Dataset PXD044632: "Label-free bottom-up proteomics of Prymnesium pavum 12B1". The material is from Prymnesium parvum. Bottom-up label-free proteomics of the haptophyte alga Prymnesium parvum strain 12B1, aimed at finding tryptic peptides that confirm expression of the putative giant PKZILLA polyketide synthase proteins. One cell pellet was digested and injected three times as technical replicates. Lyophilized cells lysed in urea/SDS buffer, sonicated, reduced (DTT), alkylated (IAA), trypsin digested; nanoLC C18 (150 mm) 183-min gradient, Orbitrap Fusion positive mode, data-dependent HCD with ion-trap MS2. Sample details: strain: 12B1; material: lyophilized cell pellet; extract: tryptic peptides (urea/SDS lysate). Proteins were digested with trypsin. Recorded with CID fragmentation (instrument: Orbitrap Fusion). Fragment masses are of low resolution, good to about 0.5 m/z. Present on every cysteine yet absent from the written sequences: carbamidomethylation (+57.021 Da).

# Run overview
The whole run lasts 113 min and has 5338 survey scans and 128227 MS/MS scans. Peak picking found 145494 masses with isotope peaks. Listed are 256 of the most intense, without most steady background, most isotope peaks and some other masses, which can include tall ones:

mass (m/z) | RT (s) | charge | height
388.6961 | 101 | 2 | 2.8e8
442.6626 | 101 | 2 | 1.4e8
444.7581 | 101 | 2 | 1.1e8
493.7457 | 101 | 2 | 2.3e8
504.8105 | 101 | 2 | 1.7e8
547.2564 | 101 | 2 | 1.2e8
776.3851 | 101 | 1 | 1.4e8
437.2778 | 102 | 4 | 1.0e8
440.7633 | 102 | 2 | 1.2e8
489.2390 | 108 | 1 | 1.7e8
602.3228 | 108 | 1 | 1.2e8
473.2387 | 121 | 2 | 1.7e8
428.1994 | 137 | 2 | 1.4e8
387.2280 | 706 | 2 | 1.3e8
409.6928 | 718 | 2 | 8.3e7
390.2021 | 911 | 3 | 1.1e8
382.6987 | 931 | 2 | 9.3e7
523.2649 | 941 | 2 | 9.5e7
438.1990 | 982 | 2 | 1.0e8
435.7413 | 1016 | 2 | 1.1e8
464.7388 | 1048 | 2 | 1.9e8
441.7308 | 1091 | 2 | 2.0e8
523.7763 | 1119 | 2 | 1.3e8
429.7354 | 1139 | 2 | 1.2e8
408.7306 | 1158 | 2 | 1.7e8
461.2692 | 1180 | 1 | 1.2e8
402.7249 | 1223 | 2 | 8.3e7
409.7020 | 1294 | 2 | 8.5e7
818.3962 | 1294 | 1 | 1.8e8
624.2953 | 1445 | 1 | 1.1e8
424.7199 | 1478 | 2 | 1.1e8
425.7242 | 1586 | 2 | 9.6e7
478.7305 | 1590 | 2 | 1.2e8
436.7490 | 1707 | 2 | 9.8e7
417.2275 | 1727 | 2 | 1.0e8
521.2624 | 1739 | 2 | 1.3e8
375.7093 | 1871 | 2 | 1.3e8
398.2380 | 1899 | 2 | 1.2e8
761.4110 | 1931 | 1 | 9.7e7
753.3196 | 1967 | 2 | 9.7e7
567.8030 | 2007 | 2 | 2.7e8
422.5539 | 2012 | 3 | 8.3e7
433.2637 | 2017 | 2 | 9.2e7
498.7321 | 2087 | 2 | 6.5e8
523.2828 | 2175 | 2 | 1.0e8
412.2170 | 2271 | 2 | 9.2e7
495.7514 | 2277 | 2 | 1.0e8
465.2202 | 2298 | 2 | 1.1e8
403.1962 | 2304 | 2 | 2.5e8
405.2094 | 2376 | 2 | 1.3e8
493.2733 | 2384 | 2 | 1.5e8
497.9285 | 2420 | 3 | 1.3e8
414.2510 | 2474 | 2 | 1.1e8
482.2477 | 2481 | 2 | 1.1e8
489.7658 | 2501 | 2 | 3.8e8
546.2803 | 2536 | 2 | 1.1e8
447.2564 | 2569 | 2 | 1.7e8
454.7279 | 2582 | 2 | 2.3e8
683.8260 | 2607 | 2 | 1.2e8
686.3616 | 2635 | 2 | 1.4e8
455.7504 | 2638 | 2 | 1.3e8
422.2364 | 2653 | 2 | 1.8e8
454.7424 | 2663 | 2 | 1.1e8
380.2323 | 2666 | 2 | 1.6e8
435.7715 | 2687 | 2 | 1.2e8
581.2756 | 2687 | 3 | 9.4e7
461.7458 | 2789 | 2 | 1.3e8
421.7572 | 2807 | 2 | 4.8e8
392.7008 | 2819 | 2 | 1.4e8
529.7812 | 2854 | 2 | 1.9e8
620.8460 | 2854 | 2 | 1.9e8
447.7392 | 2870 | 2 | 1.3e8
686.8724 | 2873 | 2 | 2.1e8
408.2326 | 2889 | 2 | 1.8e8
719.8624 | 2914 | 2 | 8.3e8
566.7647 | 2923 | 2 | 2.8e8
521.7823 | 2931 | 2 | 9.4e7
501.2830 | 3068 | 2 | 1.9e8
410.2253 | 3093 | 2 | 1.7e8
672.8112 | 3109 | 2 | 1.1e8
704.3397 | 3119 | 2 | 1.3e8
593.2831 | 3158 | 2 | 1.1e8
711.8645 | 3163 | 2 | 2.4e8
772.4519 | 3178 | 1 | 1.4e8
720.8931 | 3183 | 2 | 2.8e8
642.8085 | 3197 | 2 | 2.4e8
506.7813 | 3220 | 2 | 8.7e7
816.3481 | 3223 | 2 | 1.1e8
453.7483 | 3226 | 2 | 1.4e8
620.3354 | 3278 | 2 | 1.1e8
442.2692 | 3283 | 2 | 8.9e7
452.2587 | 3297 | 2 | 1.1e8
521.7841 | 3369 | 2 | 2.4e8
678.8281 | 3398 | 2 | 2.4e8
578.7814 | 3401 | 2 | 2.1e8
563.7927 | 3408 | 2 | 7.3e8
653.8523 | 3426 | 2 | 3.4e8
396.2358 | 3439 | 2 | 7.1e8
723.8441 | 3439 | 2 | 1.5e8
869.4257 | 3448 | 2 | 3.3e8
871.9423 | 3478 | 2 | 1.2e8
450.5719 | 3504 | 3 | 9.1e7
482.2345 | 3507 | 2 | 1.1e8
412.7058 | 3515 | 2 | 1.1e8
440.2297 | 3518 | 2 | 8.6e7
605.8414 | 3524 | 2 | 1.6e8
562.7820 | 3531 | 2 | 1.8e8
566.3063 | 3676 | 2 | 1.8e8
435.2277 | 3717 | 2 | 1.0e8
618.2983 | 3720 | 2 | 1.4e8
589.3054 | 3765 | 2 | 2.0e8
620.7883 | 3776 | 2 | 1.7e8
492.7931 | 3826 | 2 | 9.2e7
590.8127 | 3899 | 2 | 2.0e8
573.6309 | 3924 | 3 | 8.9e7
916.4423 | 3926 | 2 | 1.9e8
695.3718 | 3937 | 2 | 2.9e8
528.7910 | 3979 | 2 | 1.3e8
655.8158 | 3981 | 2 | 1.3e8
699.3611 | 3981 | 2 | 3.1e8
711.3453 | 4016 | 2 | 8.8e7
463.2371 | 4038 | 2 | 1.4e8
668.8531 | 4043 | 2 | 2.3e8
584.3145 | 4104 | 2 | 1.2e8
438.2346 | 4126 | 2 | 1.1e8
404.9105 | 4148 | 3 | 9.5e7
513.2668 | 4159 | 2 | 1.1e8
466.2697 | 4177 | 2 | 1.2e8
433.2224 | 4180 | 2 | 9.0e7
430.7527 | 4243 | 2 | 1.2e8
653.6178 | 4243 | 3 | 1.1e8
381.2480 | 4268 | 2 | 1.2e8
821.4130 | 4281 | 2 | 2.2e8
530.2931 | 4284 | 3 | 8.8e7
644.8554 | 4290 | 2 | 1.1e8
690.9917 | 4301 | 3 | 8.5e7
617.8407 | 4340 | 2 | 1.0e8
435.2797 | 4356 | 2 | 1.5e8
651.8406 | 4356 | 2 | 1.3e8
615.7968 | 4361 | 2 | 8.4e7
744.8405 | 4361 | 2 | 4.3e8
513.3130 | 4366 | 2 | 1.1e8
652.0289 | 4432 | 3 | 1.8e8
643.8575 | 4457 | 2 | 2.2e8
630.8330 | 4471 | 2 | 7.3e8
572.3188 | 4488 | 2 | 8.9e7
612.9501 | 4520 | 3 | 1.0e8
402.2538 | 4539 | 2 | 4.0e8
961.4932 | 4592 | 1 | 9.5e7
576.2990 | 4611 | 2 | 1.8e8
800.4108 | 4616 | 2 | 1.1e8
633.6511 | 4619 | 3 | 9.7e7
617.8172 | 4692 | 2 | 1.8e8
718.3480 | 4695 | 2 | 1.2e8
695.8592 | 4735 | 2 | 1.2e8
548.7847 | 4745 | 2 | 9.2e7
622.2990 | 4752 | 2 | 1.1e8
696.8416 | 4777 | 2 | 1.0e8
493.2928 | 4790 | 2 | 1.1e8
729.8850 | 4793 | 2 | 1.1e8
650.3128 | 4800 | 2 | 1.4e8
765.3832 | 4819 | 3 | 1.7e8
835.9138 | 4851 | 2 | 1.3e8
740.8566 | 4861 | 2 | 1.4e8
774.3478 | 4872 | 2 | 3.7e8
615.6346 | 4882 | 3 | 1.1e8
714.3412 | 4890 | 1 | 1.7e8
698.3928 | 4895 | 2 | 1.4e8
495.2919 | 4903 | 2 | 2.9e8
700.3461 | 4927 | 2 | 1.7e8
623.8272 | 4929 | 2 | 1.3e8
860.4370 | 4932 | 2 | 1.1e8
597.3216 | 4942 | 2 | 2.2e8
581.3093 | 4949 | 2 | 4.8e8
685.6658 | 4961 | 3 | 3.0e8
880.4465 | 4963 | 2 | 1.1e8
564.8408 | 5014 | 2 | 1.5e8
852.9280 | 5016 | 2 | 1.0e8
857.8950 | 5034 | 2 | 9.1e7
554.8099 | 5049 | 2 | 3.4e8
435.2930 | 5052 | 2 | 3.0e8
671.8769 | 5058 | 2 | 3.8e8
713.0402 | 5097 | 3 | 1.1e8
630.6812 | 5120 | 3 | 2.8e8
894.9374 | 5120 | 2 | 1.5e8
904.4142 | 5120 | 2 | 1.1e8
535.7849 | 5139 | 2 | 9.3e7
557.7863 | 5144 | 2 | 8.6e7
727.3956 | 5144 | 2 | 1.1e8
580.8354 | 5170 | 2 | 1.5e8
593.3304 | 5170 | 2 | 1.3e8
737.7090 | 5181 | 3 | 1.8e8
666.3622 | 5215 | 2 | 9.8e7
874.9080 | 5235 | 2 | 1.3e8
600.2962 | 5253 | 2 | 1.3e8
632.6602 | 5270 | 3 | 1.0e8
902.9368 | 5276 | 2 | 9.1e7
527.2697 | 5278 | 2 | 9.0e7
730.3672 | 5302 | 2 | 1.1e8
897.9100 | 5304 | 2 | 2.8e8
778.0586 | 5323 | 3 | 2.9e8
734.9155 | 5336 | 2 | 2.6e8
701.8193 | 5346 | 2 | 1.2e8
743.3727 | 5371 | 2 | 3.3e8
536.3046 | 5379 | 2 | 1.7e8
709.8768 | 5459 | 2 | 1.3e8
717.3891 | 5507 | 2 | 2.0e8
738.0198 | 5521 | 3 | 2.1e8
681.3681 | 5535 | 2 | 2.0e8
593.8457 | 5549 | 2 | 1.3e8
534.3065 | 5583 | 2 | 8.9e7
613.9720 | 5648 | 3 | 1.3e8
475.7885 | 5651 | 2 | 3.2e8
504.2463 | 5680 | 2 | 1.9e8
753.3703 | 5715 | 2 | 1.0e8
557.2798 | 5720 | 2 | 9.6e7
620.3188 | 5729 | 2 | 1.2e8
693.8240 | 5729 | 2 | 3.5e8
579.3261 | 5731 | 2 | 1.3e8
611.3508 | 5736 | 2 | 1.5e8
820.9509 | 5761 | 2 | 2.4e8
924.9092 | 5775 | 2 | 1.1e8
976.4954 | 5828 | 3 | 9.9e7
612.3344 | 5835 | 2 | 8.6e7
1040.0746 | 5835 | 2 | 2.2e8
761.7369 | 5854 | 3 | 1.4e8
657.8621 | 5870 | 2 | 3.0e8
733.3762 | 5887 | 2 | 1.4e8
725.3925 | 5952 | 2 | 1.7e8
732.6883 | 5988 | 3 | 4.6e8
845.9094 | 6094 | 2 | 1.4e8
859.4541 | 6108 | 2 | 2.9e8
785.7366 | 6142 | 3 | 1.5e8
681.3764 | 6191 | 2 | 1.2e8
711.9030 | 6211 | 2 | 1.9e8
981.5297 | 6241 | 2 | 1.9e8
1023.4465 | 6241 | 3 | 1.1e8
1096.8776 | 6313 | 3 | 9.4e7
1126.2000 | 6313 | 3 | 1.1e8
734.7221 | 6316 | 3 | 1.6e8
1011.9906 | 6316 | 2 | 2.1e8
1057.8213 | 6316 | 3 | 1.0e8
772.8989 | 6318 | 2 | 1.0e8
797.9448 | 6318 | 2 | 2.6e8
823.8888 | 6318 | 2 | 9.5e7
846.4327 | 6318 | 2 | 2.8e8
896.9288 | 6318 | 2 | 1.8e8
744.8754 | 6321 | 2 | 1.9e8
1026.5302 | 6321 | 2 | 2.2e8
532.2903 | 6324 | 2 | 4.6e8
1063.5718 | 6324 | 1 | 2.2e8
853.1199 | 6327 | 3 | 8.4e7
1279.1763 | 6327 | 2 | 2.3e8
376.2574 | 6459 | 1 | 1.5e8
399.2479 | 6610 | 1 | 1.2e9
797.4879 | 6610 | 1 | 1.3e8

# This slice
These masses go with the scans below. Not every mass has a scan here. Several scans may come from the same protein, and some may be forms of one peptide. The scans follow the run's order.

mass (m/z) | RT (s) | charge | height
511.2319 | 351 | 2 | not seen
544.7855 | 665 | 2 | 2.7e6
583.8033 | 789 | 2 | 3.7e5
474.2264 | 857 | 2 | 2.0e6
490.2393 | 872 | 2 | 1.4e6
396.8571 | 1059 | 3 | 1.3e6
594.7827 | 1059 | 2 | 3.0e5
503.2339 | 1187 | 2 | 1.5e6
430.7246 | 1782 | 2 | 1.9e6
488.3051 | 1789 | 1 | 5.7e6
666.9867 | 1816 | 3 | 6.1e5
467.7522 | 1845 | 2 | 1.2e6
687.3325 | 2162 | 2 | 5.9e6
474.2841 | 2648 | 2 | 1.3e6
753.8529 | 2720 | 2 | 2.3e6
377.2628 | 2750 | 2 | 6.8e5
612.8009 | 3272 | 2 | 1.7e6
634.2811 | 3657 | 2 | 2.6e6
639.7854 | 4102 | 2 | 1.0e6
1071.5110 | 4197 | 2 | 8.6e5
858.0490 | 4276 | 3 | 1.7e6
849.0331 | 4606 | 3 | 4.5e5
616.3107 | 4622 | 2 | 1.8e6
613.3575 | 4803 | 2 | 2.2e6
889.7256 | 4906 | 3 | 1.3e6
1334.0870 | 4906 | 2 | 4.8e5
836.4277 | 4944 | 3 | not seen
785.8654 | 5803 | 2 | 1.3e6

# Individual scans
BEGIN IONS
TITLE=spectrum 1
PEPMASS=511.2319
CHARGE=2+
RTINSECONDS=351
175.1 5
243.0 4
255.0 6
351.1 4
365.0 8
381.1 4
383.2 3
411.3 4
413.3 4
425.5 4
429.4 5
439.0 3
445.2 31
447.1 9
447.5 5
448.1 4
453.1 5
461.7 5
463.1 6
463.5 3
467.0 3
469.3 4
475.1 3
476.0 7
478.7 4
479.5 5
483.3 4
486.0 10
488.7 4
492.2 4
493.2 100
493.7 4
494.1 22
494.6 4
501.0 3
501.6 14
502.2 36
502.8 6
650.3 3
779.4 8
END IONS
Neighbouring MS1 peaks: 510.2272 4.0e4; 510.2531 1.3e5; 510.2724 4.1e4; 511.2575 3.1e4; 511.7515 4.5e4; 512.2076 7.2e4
Call: NQEGVEM[+15.9949]AK
Match probability: 95%
Protein: NADP-dependent oxidoreductase domain-containing protein (AB1Y20_005318, A0AB34J3Y8)
Peak assignments:
| m/z | ion |
|---|---|
| 243.0 | b2 |
| 365.0 | y3 |
| 411.3 | b4-18 |
| 445.2 | y8-18(2+) |
| 502.2 | p-18(2+) |
| 650.3 | y6 |
| 779.4 | y7 |

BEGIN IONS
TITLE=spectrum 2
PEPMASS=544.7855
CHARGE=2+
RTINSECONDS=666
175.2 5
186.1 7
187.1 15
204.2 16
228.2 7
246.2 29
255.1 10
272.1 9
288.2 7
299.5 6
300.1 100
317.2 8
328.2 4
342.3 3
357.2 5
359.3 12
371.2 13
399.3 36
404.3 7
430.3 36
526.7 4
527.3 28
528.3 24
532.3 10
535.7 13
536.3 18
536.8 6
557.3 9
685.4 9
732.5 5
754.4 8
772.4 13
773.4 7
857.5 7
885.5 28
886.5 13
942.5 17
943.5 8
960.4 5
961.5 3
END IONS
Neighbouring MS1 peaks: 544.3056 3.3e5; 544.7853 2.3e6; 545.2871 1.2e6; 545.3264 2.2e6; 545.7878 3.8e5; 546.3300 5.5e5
Call: RAEAEGASLGK
Match probability: 99%
Protein: RRM domain-containing protein (AB1Y20_001594, A0AB34KE32)
Peak assignments:
| m/z | ion |
|---|---|
| 186.1 | y2-18 |
| 187.1 | y2-17 |
| 204.2 | y2 |
| 228.2 | b2 |
| 317.2 | y3 |
| 357.2 | b3 |
| 404.3 | y4 |
| 532.3 | y6 |
| 535.7 | p-18(2+) |
| 557.3 | b5 |
| 685.4 | b7 |
| 732.5 | y8 |
| 754.4 | b8-18 |
| 772.4 | b8 |
| 773.4 | b8 iso1 |
| 857.5 | a9 |
| 885.5 | b9 |
| 886.5 | b9 iso1 |
| 942.5 | b10 |
| 943.5 | b10 iso1 |

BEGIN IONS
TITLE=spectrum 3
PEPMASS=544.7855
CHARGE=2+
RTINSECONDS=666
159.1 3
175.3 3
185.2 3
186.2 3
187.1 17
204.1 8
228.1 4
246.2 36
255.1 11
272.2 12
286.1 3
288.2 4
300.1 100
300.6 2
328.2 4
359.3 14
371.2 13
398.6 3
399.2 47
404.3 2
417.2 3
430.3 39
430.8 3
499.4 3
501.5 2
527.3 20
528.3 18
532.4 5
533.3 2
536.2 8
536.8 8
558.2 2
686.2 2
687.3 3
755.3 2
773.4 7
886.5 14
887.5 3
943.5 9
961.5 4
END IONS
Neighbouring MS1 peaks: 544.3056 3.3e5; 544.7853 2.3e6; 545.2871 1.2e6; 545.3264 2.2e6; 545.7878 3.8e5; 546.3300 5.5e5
The same precursor as scan 2 and at about the same time. The peaks in common include that scan's b2, y2, y4 and y6.
Call: RAEAEGASLGK
Match probability: 90%
Protein: RRM domain-containing protein (AB1Y20_001594, A0AB34KE32)
Peak assignments:
| m/z | ion |
|---|---|
| 186.2 | y2-18 |
| 187.1 | y2-17 |
| 204.1 | y2 |
| 228.1 | b2 |
| 300.1 | y3-17 |
| 404.3 | y4 |
| 532.4 | y6 |
| 755.3 | b8-17 |

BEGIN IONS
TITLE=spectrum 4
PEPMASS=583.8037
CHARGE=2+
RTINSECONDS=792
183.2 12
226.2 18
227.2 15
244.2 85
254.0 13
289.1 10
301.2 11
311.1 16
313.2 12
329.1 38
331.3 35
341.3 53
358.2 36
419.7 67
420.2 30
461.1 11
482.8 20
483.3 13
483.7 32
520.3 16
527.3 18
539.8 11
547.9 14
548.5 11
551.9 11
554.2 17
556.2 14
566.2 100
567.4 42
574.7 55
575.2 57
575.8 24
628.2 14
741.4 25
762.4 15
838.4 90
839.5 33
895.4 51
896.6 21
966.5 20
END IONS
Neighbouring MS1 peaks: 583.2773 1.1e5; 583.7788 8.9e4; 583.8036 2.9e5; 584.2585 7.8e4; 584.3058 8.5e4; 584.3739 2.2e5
Call: no reliable match

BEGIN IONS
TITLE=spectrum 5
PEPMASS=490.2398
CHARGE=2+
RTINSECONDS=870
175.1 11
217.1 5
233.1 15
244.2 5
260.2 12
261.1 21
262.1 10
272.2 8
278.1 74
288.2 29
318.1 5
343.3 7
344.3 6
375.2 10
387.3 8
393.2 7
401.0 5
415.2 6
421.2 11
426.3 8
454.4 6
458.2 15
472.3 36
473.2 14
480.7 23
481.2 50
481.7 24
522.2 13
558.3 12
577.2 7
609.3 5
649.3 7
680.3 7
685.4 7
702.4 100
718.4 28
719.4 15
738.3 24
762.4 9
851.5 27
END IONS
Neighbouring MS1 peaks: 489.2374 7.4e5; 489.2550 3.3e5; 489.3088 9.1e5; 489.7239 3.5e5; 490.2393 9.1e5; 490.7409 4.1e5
Call: KLTDEDMK
Match probability: 99%
Protein: NADP-dependent oxidoreductase domain-containing protein (AB1Y20_005318, A0AB34J3Y8)
Peak assignments:
| m/z | ion |
|---|---|
| 260.2 | y2-18 |
| 261.1 | y2-17 |
| 278.1 | y2 |
| 343.3 | b3 |
| 375.2 | y3-18 |
| 393.2 | y3 |
| 426.3 | y7(2+) |
| 458.2 | b4 |
| 481.2 | p-18(2+) |
| 522.2 | y4 |
| 685.4 | b6-17 |
| 702.4 | b6 |
| 738.3 | y6 |
| 851.5 | y7 |

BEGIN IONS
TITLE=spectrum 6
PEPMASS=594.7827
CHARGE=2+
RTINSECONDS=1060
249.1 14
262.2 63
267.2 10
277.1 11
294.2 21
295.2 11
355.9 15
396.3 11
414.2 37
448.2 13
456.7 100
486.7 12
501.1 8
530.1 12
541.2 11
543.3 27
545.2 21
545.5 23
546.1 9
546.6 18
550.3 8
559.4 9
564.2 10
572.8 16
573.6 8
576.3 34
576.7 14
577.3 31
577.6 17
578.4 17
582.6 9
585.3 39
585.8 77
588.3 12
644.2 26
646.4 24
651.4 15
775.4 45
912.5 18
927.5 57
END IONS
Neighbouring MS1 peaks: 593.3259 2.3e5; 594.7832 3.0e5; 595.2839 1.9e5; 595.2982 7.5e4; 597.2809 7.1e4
Call: YIHETPADSR
Match probability: 99%
Protein: NADP-dependent oxidoreductase domain-containing protein (AB1Y20_005318, A0AB34J3Y8)
Peak assignments:
| m/z | ion |
|---|---|
| 249.1 | a2 |
| 262.2 | y2 |
| 277.1 | b2 |
| 396.3 | b3-18 |
| 414.2 | b3 |
| 448.2 | y4 |
| 456.7 | y8(2+) |
| 543.3 | b4 |
| 545.2 | y5 |
| 585.8 | p-18(2+) |
| 644.2 | b5 |
| 646.4 | y6 |
| 775.4 | y7 |
| 912.5 | y8 |
| 927.5 | b8 |

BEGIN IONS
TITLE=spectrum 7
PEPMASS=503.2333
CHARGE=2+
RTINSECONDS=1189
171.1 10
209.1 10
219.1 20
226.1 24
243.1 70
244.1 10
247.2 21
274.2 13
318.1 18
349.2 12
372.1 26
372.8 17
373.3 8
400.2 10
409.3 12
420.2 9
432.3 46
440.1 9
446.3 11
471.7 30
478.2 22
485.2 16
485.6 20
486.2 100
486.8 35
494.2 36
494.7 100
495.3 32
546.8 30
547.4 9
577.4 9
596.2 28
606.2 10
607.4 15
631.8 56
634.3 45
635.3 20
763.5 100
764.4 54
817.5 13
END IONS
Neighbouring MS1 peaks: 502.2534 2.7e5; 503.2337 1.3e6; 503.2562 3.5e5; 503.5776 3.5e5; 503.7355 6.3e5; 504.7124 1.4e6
Relative to scan 1, the neutral mass is about 16.00 Da lighter. Recurring here: scan 1's b2. Moved by the same mass: scan 1's y3 to 349.2, y6 to 634.3, y7 to 763.5.
Call: NQEGVEMAK
Match probability: 99%
Protein: NADP-dependent oxidoreductase domain-containing protein (AB1Y20_005318, A0AB34J3Y8)
Peak assignments:
| m/z | ion |
|---|---|
| 226.1 | b2-17 |
| 243.1 | b2 |
| 349.2 | y3 |
| 372.1 | b3 |
| 446.3 | y8(2+) |
| 478.2 | y4 |
| 494.7 | p-18(2+) |
| 577.4 | y5 |
| 634.3 | y6 |
| 635.3 | y6 iso1 |
| 763.5 | y7 |
| 764.4 | y7 iso1 |

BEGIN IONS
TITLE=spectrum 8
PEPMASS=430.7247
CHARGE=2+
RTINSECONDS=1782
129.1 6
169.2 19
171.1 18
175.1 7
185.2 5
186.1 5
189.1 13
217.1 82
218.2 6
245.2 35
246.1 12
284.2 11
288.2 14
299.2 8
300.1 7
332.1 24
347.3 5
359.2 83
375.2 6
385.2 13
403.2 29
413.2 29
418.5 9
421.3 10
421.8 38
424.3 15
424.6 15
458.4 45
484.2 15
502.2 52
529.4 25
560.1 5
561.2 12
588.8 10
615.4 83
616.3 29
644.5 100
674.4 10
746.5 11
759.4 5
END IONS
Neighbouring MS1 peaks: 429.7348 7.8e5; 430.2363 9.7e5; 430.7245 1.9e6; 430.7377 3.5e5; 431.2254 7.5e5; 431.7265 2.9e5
Call: TDDAVALR
Match probability: 99%
Protein: Glycerophosphocholine acyltransferase 1 (AB1Y20_018200, A0AB34JP98)
Peak assignments:
| m/z | ion |
|---|---|
| 175.1 | y1 |
| 189.1 | a2 |
| 217.1 | b2 |
| 288.2 | y2 |
| 332.1 | b3 |
| 359.2 | y3 |
| 375.2 | a4 |
| 385.2 | b4-18 |
| 403.2 | b4 |
| 421.8 | p-18(2+) |
| 458.4 | y4 |
| 484.2 | b5-18 |
| 502.2 | b5 |
| 529.4 | y5 |
| 644.5 | y6 |
| 759.4 | y7 |

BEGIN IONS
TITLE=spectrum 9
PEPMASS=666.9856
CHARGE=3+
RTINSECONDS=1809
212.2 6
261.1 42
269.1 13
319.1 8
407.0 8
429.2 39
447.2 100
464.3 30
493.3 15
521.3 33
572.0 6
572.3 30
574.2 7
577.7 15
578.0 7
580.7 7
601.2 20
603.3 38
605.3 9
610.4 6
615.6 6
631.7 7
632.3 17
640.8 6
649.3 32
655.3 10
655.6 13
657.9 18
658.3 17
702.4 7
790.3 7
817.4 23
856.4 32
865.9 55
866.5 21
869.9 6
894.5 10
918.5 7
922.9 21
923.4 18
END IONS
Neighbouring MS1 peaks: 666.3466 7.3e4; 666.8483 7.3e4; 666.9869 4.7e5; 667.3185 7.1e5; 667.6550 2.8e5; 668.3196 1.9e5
Call: GPGGPPQQHPQQGGMGNINK
Match probability: 90%
Protein: RRM domain-containing protein (AB1Y20_001594, A0AB34KE32)
Peak assignments:
| m/z | ion |
|---|---|
| 212.2 | b3 |
| 261.1 | y2 |
| 269.1 | b4 |
| 429.2 | b9(2+) |
| 572.3 | y11(2+) |
| 574.2 | b7-17 |
| 577.7 | y16(3+) |
| 605.3 | b12(2+) |
| 615.6 | y18(3+) |
| 640.8 | y12(2+) |
| 658.3 | y6-18 |
| 702.4 | b8-17 |
| 790.3 | y8 |
| 817.4 | y15(2+) |
| 856.4 | b9 |
| 865.9 | y16(2+) |
| 869.9 | b18(2+) |
| 894.5 | y17(2+) |
| 918.5 | y9 |
| 922.9 | y18(2+) |

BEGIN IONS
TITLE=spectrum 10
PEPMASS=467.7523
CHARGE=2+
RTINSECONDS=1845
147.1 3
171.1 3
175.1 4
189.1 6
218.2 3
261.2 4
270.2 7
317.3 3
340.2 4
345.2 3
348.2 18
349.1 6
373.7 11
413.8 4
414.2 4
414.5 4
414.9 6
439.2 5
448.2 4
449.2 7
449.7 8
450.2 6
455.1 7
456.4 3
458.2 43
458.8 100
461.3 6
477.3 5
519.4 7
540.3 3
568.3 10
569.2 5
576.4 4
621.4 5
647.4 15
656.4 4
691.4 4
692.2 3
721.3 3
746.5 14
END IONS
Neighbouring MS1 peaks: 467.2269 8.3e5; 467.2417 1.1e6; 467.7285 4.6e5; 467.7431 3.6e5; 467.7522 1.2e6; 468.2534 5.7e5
Call: STVQAMVAK
Match probability: 99%
Protein: UMP-CMP kinase (AB1Y20_009247, A0AB34K0W9)
Peak assignments:
| m/z | ion |
|---|---|
| 147.1 | y1 |
| 171.1 | b2-18 |
| 189.1 | b2 |
| 218.2 | y2 |
| 270.2 | b3-18 |
| 317.3 | y3 |
| 373.7 | y7(2+) |
| 448.2 | y4 |
| 458.8 | p-18(2+) |
| 519.4 | y5 |
| 647.4 | y6 |
| 746.5 | y7 |

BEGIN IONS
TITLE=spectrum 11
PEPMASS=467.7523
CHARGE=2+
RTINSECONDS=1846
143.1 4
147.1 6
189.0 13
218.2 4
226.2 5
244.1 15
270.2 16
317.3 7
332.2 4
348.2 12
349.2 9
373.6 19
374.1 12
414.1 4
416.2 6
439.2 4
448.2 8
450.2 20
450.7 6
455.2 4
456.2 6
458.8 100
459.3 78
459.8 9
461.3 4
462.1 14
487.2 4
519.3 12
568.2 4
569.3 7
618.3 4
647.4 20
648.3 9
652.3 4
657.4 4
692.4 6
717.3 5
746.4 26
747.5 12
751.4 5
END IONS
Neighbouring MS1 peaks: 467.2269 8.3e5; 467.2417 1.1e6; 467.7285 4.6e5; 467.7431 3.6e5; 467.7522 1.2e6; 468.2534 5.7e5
Same precursor as scan 10 and at about the same time. Shared peaks include that scan's y1, y2, y3, y4, y5, y6, y7 and y7(2+).
Call: STVQAMVAK
Match probability: 99%
Protein: UMP-CMP kinase (AB1Y20_009247, A0AB34K0W9)
Peak assignments:
| m/z | ion |
|---|---|
| 147.1 | y1 |
| 189.0 | b2 |
| 218.2 | y2 |
| 270.2 | b3-18 |
| 317.3 | y3 |
| 373.6 | y7(2+) |
| 416.2 | b4 |
| 448.2 | y4 |
| 458.8 | p-18(2+) |
| 487.2 | b5 |
| 519.3 | y5 |
| 618.3 | b6 |
| 647.4 | y6 |
| 648.3 | y6 iso1 |
| 717.3 | b7 |
| 746.4 | y7 |
| 747.5 | y7 iso1 |

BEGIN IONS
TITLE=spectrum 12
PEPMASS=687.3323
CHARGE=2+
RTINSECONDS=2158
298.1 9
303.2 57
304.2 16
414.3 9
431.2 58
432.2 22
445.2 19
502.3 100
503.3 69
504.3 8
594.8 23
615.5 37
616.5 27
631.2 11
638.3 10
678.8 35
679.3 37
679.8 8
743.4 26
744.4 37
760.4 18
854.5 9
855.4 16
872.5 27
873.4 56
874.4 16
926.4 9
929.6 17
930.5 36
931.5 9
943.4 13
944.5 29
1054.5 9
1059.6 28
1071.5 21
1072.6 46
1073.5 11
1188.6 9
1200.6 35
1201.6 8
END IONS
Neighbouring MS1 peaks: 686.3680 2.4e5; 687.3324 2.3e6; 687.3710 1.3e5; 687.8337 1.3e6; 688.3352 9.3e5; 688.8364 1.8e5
Call: VSEEGEQIAQGAR
Match probability: 99%
Protein: RRM domain-containing protein (AB1Y20_001594, A0AB34KE32)
Peak assignments:
| m/z | ion |
|---|---|
| 298.1 | b3-18 |
| 303.2 | y3 |
| 414.3 | y4-17 |
| 431.2 | y4 |
| 432.2 | y4 iso1 |
| 445.2 | b4 |
| 502.3 | y5 |
| 615.5 | y6 |
| 631.2 | b6 |
| 638.3 | y12(2+) |
| 678.8 | p-18(2+) |
| 743.4 | y7 |
| 854.5 | y8-18 or b8-18 |
| 855.4 | b8-17 or y8-17 |
| 872.5 | y8 or b8 |
| 926.4 | b9-17 |
| 929.6 | y9 |
| 943.4 | b9 |
| 1054.5 | b10-17 |
| 1071.5 | b10 |

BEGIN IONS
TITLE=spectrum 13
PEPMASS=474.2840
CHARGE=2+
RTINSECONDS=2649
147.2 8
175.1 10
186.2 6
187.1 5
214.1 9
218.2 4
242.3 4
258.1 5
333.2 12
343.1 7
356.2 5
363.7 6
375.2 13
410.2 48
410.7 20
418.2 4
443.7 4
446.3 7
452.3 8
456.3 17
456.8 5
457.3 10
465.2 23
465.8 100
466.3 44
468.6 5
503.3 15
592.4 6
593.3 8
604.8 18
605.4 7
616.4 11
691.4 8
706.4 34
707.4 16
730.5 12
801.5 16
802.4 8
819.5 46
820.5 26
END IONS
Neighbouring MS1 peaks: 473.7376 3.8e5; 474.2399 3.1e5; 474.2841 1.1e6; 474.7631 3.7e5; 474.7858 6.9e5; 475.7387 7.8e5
Call: KLNINFAK
Match probability: 98%
Protein: RRM domain-containing protein (AB1Y20_001594, A0AB34KE32)
Peak assignments:
| m/z | ion |
|---|---|
| 147.2 | y1 |
| 214.1 | a2 |
| 218.2 | y2 |
| 242.3 | b2 |
| 356.2 | b3 |
| 410.2 | y7(2+) |
| 452.3 | b4-17 |
| 465.8 | p-18(2+) |
| 592.4 | y5 |
| 706.4 | y6 |
| 707.4 | y6 iso1 |
| 730.5 | b6 |
| 801.5 | b7 |
| 819.5 | y7 |
| 820.5 | y7 iso1 |

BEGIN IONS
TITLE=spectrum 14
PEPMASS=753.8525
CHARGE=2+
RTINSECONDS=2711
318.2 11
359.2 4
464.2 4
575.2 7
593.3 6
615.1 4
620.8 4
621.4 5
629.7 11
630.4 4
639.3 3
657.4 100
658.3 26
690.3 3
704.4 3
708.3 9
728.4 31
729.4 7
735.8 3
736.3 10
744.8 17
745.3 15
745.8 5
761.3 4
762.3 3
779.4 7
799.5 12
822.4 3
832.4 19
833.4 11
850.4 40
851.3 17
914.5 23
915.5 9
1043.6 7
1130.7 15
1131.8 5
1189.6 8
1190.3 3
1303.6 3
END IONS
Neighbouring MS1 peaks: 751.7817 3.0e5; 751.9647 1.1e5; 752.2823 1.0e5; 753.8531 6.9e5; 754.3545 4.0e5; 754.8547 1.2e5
Call: FTQSEDAAPEINGK
Match probability: 99%
Protein: RRM domain-containing protein (AB1Y20_001594, A0AB34KE32)
Peak assignments:
| m/z | ion |
|---|---|
| 318.2 | y3 |
| 359.2 | b3-18 |
| 464.2 | b4 |
| 575.2 | b5-18 |
| 593.3 | b5 |
| 620.8 | y12-18(2+) |
| 629.7 | y12(2+) |
| 639.3 | y6-18 |
| 657.4 | y6 |
| 658.3 | y6 iso1 |
| 690.3 | b6-18 |
| 708.3 | b6 |
| 728.4 | y7 |
| 729.4 | y7 iso1 |
| 744.8 | p-18(2+) |
| 761.3 | b7-18 |
| 779.4 | b7 |
| 799.5 | y8 |
| 822.4 | a8 |
| 832.4 | b8-18 |
| 850.4 | b8 |
| 851.3 | b8 iso1 |
| 914.5 | y9 |
| 915.5 | y9 iso1 |
| 1043.6 | y10 |
| 1130.7 | y11 |
| 1131.8 | y11 iso1 |
| 1189.6 | b11 |
| 1303.6 | b12 |

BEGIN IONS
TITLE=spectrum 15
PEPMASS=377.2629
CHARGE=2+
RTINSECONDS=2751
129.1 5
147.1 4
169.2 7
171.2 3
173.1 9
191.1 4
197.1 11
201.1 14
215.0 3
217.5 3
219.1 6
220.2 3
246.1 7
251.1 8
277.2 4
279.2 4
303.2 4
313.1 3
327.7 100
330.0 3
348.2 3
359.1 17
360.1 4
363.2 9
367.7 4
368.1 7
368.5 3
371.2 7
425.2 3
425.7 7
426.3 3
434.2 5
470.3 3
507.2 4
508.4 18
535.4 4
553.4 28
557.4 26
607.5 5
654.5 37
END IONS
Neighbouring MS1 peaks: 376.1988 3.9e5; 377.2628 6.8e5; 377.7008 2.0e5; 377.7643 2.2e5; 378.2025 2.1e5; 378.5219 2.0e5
Call: VPVVIVK
Match probability: 99%
Protein: UspA domain-containing protein (AB1Y20_001372, A0AB34KDG9)
Peak assignments:
| m/z | ion |
|---|---|
| 129.1 | y1-18 |
| 147.1 | y1 |
| 169.2 | a2 |
| 197.1 | b2 |
| 246.1 | y2 |
| 327.7 | y6(2+) |
| 359.1 | y3 |
| 360.1 | y3 iso1 |
| 508.4 | b5 |
| 557.4 | y5 |
| 607.5 | b6 |
| 654.5 | y6 |

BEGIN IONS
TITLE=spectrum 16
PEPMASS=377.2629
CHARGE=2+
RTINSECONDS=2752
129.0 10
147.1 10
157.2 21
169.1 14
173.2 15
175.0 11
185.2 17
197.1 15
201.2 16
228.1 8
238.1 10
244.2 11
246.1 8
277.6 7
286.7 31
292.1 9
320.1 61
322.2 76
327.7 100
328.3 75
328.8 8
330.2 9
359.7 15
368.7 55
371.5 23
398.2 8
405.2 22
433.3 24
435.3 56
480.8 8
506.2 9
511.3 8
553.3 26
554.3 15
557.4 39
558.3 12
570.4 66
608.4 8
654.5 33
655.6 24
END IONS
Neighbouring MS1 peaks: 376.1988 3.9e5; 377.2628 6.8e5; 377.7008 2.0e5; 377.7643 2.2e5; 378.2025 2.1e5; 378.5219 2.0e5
Same precursor as scan 15 and at about the same time. Recurring here: that scan's b2, y1, y2, y5, y6 and y6(2+).
Call: VPVVIVK
Match probability: 95%
Protein: UspA domain-containing protein (AB1Y20_001372, A0AB34KDG9)
Peak assignments:
| m/z | ion |
|---|---|
| 129.0 | y1-18 |
| 147.1 | y1 |
| 169.1 | a2 |
| 197.1 | b2 |
| 228.1 | y2-18 |
| 246.1 | y2 |
| 327.7 | y6(2+) |
| 368.7 | p-18(2+) |
| 557.4 | y5 |
| 558.3 | y5 iso1 |
| 654.5 | y6 |

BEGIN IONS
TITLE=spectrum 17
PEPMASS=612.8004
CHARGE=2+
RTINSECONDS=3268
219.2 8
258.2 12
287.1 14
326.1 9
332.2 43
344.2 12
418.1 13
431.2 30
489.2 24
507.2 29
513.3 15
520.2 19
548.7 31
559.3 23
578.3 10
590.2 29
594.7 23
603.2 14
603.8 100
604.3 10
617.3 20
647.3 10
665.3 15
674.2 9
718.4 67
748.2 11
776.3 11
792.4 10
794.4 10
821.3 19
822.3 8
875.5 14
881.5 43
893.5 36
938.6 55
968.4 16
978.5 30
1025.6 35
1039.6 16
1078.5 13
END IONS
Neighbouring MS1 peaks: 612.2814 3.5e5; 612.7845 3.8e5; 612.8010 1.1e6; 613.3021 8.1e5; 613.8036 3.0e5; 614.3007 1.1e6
Call: GAASGYTWVGQK
Match probability: 99%
Protein: NADP-dependent oxidoreductase domain-containing protein (AB1Y20_005318, A0AB34J3Y8)
Peak assignments:
| m/z | ion |
|---|---|
| 258.2 | y2-17 |
| 287.1 | b4 |
| 326.1 | b5-18 |
| 332.2 | y3 |
| 344.2 | b5 |
| 431.2 | y4 |
| 489.2 | b6-18 |
| 507.2 | b6 |
| 513.3 | y9(2+) |
| 548.7 | y10(2+) |
| 590.2 | b7-18 |
| 603.8 | p-18(2+) |
| 617.3 | y5 |
| 718.4 | y6 |
| 776.3 | b8-18 |
| 794.4 | b8 |
| 875.5 | b9-18 |
| 881.5 | y7 |
| 893.5 | b9 |
| 938.6 | y8 |
| 1025.6 | y9 |
| 1078.5 | b11 |

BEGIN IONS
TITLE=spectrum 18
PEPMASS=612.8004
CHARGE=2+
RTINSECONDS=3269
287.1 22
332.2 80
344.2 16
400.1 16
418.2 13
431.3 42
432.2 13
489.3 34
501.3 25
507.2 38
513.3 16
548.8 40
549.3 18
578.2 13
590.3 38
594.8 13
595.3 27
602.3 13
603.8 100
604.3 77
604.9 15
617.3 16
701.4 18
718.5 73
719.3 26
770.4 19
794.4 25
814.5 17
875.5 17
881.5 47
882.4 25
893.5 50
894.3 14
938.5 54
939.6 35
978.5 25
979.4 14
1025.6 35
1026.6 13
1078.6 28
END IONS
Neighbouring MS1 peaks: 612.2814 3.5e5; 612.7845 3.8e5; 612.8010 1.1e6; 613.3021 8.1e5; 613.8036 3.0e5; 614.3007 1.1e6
The same precursor as scan 17 and at about the same time. Shared peaks include that scan's y4, y5, y6, y7, y8, y9, y9(2+) and y10(2+).
Call: GAASGYTWVGQK
Match probability: 99%
Protein: NADP-dependent oxidoreductase domain-containing protein (AB1Y20_005318, A0AB34J3Y8)
Peak assignments:
| m/z | ion |
|---|---|
| 287.1 | b4 |
| 332.2 | y3 |
| 344.2 | b5 |
| 431.3 | y4 |
| 432.2 | y4 iso1 |
| 489.3 | b6-18 |
| 507.2 | b6 |
| 513.3 | y9(2+) |
| 548.8 | y10(2+) |
| 590.3 | b7-18 |
| 603.8 | p-18(2+) |
| 617.3 | y5 |
| 701.4 | y6-17 |
| 718.5 | y6 |
| 719.3 | y6 iso1 |
| 794.4 | b8 |
| 875.5 | b9-18 |
| 881.5 | y7 |
| 882.4 | y7 iso1 |
| 893.5 | b9 |
| 894.3 | b9 iso1 |
| 938.5 | y8 |
| 939.6 | y8 iso1 |
| 1025.6 | y9 |
| 1026.6 | y9 iso1 |
| 1078.6 | b11 |

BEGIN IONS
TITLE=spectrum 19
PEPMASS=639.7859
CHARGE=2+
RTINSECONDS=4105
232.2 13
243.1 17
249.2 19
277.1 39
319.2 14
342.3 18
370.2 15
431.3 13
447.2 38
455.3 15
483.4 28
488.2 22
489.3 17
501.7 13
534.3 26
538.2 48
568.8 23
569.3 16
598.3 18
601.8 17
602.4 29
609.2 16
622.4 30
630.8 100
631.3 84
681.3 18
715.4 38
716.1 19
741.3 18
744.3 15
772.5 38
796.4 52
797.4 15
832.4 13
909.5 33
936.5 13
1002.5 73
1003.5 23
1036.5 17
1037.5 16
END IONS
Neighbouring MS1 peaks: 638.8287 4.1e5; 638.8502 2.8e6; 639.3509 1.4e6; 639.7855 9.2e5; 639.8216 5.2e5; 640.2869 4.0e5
Call: FETEYAPMYK
Match probability: 90%
Protein: NADP-dependent oxidoreductase domain-containing protein (AB1Y20_005318, A0AB34J3Y8)
Peak assignments:
| m/z | ion |
|---|---|
| 249.2 | a2 |
| 277.1 | b2 |
| 501.7 | y8(2+) |
| 538.2 | y4 |
| 609.2 | y5 |
| 630.8 | p-18(2+) |
| 741.3 | b6 |
| 772.5 | y6 |
| 1002.5 | y8 |
| 1003.5 | y8 iso1 |

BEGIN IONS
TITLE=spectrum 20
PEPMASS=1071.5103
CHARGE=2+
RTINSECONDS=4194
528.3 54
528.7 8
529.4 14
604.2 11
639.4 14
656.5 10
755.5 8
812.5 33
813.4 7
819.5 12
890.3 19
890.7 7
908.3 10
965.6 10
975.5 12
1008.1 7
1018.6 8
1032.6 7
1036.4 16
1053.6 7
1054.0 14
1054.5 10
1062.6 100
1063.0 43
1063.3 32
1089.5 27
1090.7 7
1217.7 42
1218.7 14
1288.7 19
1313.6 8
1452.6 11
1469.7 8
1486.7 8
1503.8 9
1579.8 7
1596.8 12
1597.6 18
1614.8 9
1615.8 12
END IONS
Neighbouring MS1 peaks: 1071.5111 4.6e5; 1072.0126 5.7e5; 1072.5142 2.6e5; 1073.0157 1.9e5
Call: QPYSYNTAGAGGYGVQPINGK
Match probability: 99%
Protein: RRM domain-containing protein (AB1Y20_001594, A0AB34KE32)
Peak assignments:
| m/z | ion |
|---|---|
| 528.3 | y5 |
| 639.4 | b5 or y6-17 |
| 656.5 | y6 |
| 755.5 | y7 |
| 812.5 | y8 |
| 813.4 | y8 iso1 |
| 908.3 | b8-17 |
| 975.5 | y9 |
| 1032.6 | y10 |
| 1036.4 | b10-17 |
| 1053.6 | b10 |
| 1062.6 | p-18(2+) |
| 1089.5 | y11 |
| 1217.7 | y13 |
| 1218.7 | y13 iso1 |
| 1288.7 | y14 |
| 1313.6 | b13-17 |
| 1469.7 | b15-17 |
| 1503.8 | y16 |
| 1596.8 | b16-18 |
| 1614.8 | b16 |

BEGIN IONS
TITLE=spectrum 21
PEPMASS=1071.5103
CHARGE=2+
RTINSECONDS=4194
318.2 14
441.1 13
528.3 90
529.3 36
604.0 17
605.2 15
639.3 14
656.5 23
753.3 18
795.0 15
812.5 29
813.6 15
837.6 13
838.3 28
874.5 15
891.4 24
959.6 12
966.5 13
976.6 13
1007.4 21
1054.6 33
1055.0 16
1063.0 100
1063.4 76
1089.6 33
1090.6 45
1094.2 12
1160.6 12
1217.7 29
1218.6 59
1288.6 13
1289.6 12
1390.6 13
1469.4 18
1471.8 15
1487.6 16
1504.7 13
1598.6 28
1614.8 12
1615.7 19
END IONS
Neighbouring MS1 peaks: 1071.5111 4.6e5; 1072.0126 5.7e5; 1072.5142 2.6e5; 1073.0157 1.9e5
Same precursor as scan 20 and at about the same time. Recurring here: scan 20's b16, y5, y6, y8, y11, y13 and y14.
Call: QPYSYNTAGAGGYGVQPINGK
Match probability: 99%
Protein: RRM domain-containing protein (AB1Y20_001594, A0AB34KE32)
Peak assignments:
| m/z | ion |
|---|---|
| 318.2 | y3 |
| 528.3 | y5 |
| 529.3 | y5 iso1 |
| 639.3 | b5 |
| 656.5 | y6 |
| 753.3 | b6 |
| 812.5 | y8 |
| 813.6 | y8 iso1 |
| 1007.4 | y20(2+) |
| 1063.0 | p-18(2+) |
| 1063.4 | p-17(2+) |
| 1089.6 | y11 |
| 1160.6 | y12 |
| 1217.7 | y13 |
| 1288.6 | y14 |
| 1289.6 | y14 iso1 |
| 1614.8 | b16 |

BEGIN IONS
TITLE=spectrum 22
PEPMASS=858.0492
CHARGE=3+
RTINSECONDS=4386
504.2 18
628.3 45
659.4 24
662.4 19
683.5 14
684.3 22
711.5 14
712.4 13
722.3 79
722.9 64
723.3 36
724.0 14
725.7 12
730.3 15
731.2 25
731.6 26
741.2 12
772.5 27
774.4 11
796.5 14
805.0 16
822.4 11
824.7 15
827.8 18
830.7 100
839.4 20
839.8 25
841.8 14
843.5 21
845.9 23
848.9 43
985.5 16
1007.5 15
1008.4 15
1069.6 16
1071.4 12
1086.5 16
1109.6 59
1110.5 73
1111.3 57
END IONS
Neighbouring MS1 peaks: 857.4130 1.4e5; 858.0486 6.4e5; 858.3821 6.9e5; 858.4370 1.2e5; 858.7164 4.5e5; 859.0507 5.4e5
Call: not identified

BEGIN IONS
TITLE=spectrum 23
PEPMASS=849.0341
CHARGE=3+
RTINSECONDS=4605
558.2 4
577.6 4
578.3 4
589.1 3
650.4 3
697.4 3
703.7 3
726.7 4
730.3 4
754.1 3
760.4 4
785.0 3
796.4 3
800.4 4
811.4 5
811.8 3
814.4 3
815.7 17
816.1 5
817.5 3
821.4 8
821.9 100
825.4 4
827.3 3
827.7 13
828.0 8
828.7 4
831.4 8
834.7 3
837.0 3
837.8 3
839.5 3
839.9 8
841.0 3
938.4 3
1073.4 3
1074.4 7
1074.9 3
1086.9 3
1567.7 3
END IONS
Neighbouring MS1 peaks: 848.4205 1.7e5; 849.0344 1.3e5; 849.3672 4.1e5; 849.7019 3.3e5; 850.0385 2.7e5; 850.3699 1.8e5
Call: not identified

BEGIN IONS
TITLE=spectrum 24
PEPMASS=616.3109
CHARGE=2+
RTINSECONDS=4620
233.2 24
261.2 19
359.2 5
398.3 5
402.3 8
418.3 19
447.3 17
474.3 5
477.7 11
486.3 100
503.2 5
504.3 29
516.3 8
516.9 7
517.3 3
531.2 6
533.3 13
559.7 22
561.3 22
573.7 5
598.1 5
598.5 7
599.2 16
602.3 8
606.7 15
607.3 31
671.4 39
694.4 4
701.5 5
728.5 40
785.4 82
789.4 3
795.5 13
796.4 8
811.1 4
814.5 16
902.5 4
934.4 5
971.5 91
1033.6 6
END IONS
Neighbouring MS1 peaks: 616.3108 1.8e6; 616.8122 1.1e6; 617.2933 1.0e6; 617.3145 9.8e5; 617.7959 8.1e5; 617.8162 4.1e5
Call: IFWGGPGVNER
Match probability: 99%
Protein: NADP-dependent oxidoreductase domain-containing protein (AB1Y20_005318, A0AB34J3Y8)
Peak assignments:
| m/z | ion |
|---|---|
| 233.2 | a2 |
| 261.2 | b2 |
| 418.3 | y3 |
| 447.3 | b3 |
| 486.3 | b4-18 or y9(2+) |
| 504.3 | b4 |
| 517.3 | y4 |
| 533.3 | a5 |
| 559.7 | y10(2+) |
| 561.3 | b5 |
| 607.3 | p-18(2+) |
| 671.4 | y6 |
| 728.5 | y7 |
| 785.4 | y8 |
| 814.5 | b8 |
| 971.5 | y9 |

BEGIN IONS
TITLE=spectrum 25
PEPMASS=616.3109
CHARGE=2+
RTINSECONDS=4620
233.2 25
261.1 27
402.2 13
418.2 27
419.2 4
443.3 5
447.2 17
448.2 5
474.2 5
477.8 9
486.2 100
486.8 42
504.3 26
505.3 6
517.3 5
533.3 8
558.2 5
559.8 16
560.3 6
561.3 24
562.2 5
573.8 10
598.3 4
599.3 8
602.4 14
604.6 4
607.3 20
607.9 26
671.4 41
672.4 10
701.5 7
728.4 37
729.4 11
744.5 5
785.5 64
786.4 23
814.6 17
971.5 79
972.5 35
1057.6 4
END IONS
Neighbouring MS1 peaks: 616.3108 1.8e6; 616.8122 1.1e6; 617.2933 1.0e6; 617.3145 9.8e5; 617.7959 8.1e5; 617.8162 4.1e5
The same precursor as scan 24 and at about the same time. Shared peaks include scan 24's b8, y3, y4, y6, y7, y8, y9 and y10(2+).
Call: IFWGGPGVNER
Match probability: 99%
Protein: NADP-dependent oxidoreductase domain-containing protein (AB1Y20_005318, A0AB34J3Y8)
Peak assignments:
| m/z | ion |
|---|---|
| 233.2 | a2 |
| 261.1 | b2 |
| 418.2 | y3 |
| 447.2 | b3 |
| 448.2 | b3 iso1 |
| 486.2 | y9(2+) or b4-18 |
| 504.3 | b4 |
| 505.3 | b4 iso1 |
| 517.3 | y4 |
| 533.3 | a5 |
| 559.8 | y10(2+) |
| 561.3 | b5 |
| 562.2 | b5 iso1 |
| 607.3 | p-18(2+) |
| 671.4 | y6 |
| 672.4 | y6 iso1 |
| 728.4 | y7 |
| 729.4 | y7 iso1 |
| 785.5 | y8 |
| 786.4 | y8 iso1 |
| 814.6 | b8 |
| 971.5 | y9 |
| 972.5 | y9 iso1 |
| 1057.6 | b10 |

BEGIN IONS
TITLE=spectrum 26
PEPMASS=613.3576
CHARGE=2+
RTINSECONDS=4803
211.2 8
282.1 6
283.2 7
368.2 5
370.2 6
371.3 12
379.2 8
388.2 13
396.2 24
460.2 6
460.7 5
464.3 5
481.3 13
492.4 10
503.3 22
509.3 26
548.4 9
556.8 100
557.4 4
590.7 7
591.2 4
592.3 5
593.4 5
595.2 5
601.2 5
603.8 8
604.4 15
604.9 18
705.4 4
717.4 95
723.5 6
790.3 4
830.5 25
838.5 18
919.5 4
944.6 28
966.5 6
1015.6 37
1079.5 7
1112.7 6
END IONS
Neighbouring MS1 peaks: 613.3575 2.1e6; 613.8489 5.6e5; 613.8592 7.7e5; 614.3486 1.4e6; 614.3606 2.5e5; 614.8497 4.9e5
Call: LPANITIDQLK
Match probability: 99%
Protein: RRM domain-containing protein (AB1Y20_001594, A0AB34KE32)
Peak assignments:
| m/z | ion |
|---|---|
| 211.2 | b2 |
| 282.1 | b3 |
| 368.2 | a4 |
| 370.2 | y3-18 |
| 371.3 | y3-17 |
| 379.2 | b4-17 |
| 388.2 | y3 |
| 396.2 | b4 |
| 481.3 | a5 |
| 492.4 | b5-17 |
| 503.3 | y4 |
| 509.3 | b5 |
| 556.8 | y10(2+) |
| 592.3 | b6-18 |
| 604.4 | p-18(2+) |
| 705.4 | b7-18 |
| 717.4 | y6 |
| 723.5 | b7 |
| 830.5 | y7 |
| 838.5 | b8 |
| 944.6 | y8 |
| 966.5 | b9 |
| 1015.6 | y9 |
| 1079.5 | b10 |
| 1112.7 | y10 |

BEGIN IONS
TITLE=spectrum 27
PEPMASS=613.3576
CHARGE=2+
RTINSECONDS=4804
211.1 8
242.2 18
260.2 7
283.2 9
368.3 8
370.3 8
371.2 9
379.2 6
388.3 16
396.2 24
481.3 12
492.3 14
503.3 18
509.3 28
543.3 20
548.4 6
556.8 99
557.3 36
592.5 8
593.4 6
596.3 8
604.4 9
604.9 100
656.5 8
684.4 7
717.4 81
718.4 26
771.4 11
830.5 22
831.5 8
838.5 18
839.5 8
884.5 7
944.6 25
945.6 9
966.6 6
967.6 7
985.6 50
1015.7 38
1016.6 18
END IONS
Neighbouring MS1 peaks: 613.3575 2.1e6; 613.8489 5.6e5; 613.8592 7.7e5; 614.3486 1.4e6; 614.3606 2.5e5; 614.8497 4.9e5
Same precursor as scan 26 and at about the same time. The peaks in common include that scan's b9, y3, y4, y6, y7, y8, y9 and y10(2+).
Call: LPANITIDQLK
Match probability: 99%
Protein: RRM domain-containing protein (AB1Y20_001594, A0AB34KE32)
Peak assignments:
| m/z | ion |
|---|---|
| 211.1 | b2 |
| 242.2 | y2-18 |
| 260.2 | y2 |
| 368.3 | a4 |
| 370.3 | y3-18 |
| 371.2 | y3-17 |
| 379.2 | b4-17 |
| 388.3 | y3 |
| 396.2 | b4 |
| 481.3 | a5 |
| 492.3 | b5-17 |
| 503.3 | y4 |
| 509.3 | b5 |
| 556.8 | y10(2+) |
| 592.5 | b6-18 |
| 604.4 | p-18(2+) |
| 717.4 | y6 |
| 718.4 | y6 iso1 |
| 830.5 | y7 |
| 831.5 | y7 iso1 |
| 838.5 | b8 |
| 839.5 | b8 iso1 |
| 944.6 | y8 |
| 945.6 | y8 iso1 |
| 966.6 | b9 |
| 1015.7 | y9 |
| 1016.6 | y9 iso1 |

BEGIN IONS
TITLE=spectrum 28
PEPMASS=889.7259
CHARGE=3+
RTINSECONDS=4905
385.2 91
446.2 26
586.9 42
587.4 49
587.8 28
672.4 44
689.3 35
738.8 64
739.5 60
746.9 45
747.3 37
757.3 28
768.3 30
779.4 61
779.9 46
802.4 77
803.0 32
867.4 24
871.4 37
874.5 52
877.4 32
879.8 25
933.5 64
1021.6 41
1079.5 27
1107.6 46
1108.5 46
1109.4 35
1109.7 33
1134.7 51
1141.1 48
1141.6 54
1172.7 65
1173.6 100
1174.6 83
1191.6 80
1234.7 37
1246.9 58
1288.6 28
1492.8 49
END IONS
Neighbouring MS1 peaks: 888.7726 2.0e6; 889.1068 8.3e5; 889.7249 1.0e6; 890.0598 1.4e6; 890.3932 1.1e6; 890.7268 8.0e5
Call: GCTDPSAINFQPGATADDSSCVAAVR
Match probability: 90%
Protein: Uncharacterized protein (AB1Y20_015978, A0AB34K2K9)
Peak assignments:
| m/z | ion |
|---|---|
| 689.3 | b7 |
| 738.8 | y15(2+) |
| 802.4 | b8 |
| 803.0 | y16(2+) |
| 867.4 | y17-18(2+) |
| 933.5 | y18(2+) |
| 1079.5 | y10 |
| 1191.6 | b11 |
| 1246.9 | b25(2+) |
| 1288.6 | b12 |

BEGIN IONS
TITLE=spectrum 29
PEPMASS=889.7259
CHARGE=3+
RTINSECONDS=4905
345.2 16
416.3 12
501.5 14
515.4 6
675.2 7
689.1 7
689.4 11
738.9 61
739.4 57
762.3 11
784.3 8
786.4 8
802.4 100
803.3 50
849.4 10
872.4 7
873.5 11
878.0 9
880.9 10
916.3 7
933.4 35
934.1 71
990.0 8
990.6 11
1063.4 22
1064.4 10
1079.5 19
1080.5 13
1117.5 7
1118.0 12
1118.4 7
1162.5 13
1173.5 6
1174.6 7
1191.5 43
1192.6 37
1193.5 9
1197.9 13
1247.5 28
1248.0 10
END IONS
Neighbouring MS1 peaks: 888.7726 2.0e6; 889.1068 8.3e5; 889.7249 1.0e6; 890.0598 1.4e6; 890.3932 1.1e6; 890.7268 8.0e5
Same precursor as scan 28 and at about the same time. Shared peaks include that scan's b7, b8, b11, y10, y15(2+) and y18(2+).
Call: GCTDPSAINFQPGATADDSSCVAAVR
Match probability: 99%
Protein: Uncharacterized protein (AB1Y20_015978, A0AB34K2K9)
Peak assignments:
| m/z | ion |
|---|---|
| 345.2 | y3 |
| 416.3 | y4 |
| 515.4 | y5 |
| 689.4 | b7 |
| 738.9 | y15(2+) |
| 762.3 | y7 |
| 784.3 | b8-18 |
| 802.4 | b8 |
| 803.3 | b8 iso1 |
| 849.4 | y8 |
| 916.3 | b9 |
| 933.4 | y18(2+) |
| 990.0 | y19(2+) |
| 1063.4 | b10 |
| 1064.4 | b10 iso1 |
| 1079.5 | y10 |
| 1080.5 | y10 iso1 |
| 1162.5 | b23(2+) |
| 1173.5 | b11-18 |
| 1174.6 | b11-17 |
| 1191.5 | b11 |
| 1192.6 | b11 iso1 |
| 1197.9 | b24(2+) |
| 1247.5 | b25(2+) |

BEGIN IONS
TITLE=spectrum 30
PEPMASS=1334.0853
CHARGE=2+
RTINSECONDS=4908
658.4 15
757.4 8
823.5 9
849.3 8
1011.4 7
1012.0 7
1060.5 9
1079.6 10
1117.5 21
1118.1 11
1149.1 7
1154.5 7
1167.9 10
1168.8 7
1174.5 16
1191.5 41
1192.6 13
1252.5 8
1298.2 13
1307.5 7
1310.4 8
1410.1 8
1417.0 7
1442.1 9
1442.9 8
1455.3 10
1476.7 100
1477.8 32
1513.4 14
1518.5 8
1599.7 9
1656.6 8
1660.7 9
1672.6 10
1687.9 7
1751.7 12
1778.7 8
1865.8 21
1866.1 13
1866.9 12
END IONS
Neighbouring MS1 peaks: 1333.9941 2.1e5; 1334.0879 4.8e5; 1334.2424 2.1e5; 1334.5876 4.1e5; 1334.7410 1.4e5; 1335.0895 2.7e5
Same neutral mass as scan 29, in a different charge state and at about the same time. Recurring here: that scan's b11, y8 and y10.
Call: GCTDPSAINFQPGATADDSSCVAAVR
Match probability: 90%
Protein: Uncharacterized protein (AB1Y20_015978, A0AB34K2K9)
Peak assignments:
| m/z | ion |
|---|---|
| 658.4 | y6-17 |
| 849.3 | y8 |
| 1079.6 | y10 |
| 1117.5 | y22(2+) |
| 1174.5 | b11-17 |
| 1191.5 | b11 |
| 1192.6 | b11 iso1 |
| 1476.7 | y15 |
| 1477.8 | y15 iso1 |
| 1751.7 | y17 |
| 1865.8 | y18 |

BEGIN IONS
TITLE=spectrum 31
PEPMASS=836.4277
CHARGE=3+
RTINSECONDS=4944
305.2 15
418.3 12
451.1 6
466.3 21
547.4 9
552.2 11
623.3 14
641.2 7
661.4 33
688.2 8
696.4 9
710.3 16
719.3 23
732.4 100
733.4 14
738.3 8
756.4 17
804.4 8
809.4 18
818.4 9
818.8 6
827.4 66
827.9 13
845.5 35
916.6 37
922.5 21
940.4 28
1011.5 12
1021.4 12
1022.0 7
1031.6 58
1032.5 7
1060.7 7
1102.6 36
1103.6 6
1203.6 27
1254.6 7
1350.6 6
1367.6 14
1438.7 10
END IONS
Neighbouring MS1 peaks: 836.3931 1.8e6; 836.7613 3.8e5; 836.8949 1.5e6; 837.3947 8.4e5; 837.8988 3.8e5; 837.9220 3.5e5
Call: DPNAGQLPLQGQPMPQQQIPPPR
Match probability: 60%
Protein: RRM domain-containing protein (AB1Y20_001594, A0AB34KE32), if the peptide is right
Peak assignments:
| m/z | ion |
|---|---|
| 418.3 | y7(2+) |
| 466.3 | y4 |
| 696.4 | b7 |
| 818.4 | y7-17 |
| 827.9 | b16-18(2+) |
| 1021.4 | b19(2+) |
| 1060.7 | y9 |

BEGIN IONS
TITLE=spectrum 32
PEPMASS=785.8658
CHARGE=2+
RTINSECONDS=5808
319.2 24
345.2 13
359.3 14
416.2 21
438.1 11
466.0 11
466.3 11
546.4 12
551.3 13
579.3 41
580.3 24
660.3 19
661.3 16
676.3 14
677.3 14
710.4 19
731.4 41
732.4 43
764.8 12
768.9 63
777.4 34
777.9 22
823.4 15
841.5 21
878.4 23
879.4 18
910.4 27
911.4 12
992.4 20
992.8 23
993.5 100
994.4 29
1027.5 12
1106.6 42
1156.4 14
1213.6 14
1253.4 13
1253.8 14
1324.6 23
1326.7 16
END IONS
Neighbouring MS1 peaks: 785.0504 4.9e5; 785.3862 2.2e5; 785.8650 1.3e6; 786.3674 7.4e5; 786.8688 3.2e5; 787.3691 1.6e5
Call: SCAFINFADEAVAR
Match probability: 99%
Protein: RRM domain-containing protein (AB1Y20_001594, A0AB34KE32)
Peak assignments:
| m/z | ion |
|---|---|
| 319.2 | b3 |
| 345.2 | y3 |
| 416.2 | y4 |
| 438.1 | a4 |
| 466.3 | b4 |
| 551.3 | a5 |
| 579.3 | b5 |
| 660.3 | y6 |
| 676.3 | b6-17 |
| 731.4 | y7 |
| 823.4 | b7-17 |
| 878.4 | y8 |
| 992.4 | y9 |

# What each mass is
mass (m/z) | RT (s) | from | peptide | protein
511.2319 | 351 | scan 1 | NQEGVEM[+15.9949]AK | NADP-dependent oxidoreductase domain-containing protein (A0AB34J3Y8)
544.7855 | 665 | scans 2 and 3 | RAEAEGASLGK | RRM domain-containing protein (A0AB34KE32)
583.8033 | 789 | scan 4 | unassigned | -
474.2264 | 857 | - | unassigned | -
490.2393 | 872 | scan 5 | KLTDEDMK | NADP-dependent oxidoreductase domain-containing protein (A0AB34J3Y8)
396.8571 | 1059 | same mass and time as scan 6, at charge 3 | YIHETPADSR | NADP-dependent oxidoreductase domain-containing protein (A0AB34J3Y8)
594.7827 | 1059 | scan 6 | YIHETPADSR | NADP-dependent oxidoreductase domain-containing protein (A0AB34J3Y8)
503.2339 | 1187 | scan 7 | NQEGVEMAK | NADP-dependent oxidoreductase domain-containing protein (A0AB34J3Y8)
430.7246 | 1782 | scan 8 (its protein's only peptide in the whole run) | TDDAVALR | Glycerophosphocholine acyltransferase 1 (A0AB34JP98) (rests on one peptide)
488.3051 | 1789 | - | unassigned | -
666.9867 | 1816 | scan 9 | GPGGPPQQHPQQGGMGNINK | RRM domain-containing protein (A0AB34KE32)
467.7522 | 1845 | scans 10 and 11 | STVQAMVAK | UMP-CMP kinase (A0AB34K0W9)
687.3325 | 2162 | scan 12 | VSEEGEQIAQGAR | RRM domain-containing protein (A0AB34KE32)
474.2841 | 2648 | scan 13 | KLNINFAK | RRM domain-containing protein (A0AB34KE32)
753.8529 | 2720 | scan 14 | FTQSEDAAPEINGK | RRM domain-containing protein (A0AB34KE32)
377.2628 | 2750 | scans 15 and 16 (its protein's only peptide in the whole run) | VPVVIVK | UspA domain-containing protein (A0AB34KDG9) (rests on one peptide)
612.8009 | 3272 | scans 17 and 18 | GAASGYTWVGQK | NADP-dependent oxidoreductase domain-containing protein (A0AB34J3Y8)
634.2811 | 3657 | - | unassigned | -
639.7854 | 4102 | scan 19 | FETEYAPMYK | NADP-dependent oxidoreductase domain-containing protein (A0AB34J3Y8)
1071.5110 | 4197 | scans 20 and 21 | QPYSYNTAGAGGYGVQPINGK | RRM domain-containing protein (A0AB34KE32)
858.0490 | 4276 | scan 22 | unassigned | -
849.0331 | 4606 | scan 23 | unassigned | -
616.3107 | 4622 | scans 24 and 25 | IFWGGPGVNER | NADP-dependent oxidoreductase domain-containing protein (A0AB34J3Y8)
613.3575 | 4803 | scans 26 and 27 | LPANITIDQLK | RRM domain-containing protein (A0AB34KE32)
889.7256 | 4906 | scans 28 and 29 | GCTDPSAINFQPGATADDSSCVAAVR | Uncharacterized protein (A0AB34K2K9)
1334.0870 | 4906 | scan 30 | GCTDPSAINFQPGATADDSSCVAAVR | Uncharacterized protein (A0AB34K2K9)
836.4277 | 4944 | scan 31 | DPNAGQLPLQGQPMPQQQIPPPR (uncertain) | RRM domain-containing protein (A0AB34KE32), if the peptide is right
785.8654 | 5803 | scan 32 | SCAFINFADEAVAR | RRM domain-containing protein (A0AB34KE32)

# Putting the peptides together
- Scans 1, 5, 6, 7, 17, 18, 19, 24 and 25: 6 peptides of NADP-dependent oxidoreductase domain-containing protein (AB1Y20_005318, A0AB34J3Y8). These scans cover residues 71-79, 136-146, 242-251, 273-294 and 361-368 of its 396 residues.
- Scans 2, 3, 9, 12, 13, 14, 20, 21, 26, 27 and 32: 8 peptides of RRM domain-containing protein (AB1Y20_001594, A0AB34KE32). These scans cover residues 82-102, 126-145, 524-534, 572-585, 591-612, 617-629 and 636-646 of its 795 residues. Scan 31 may belong here too.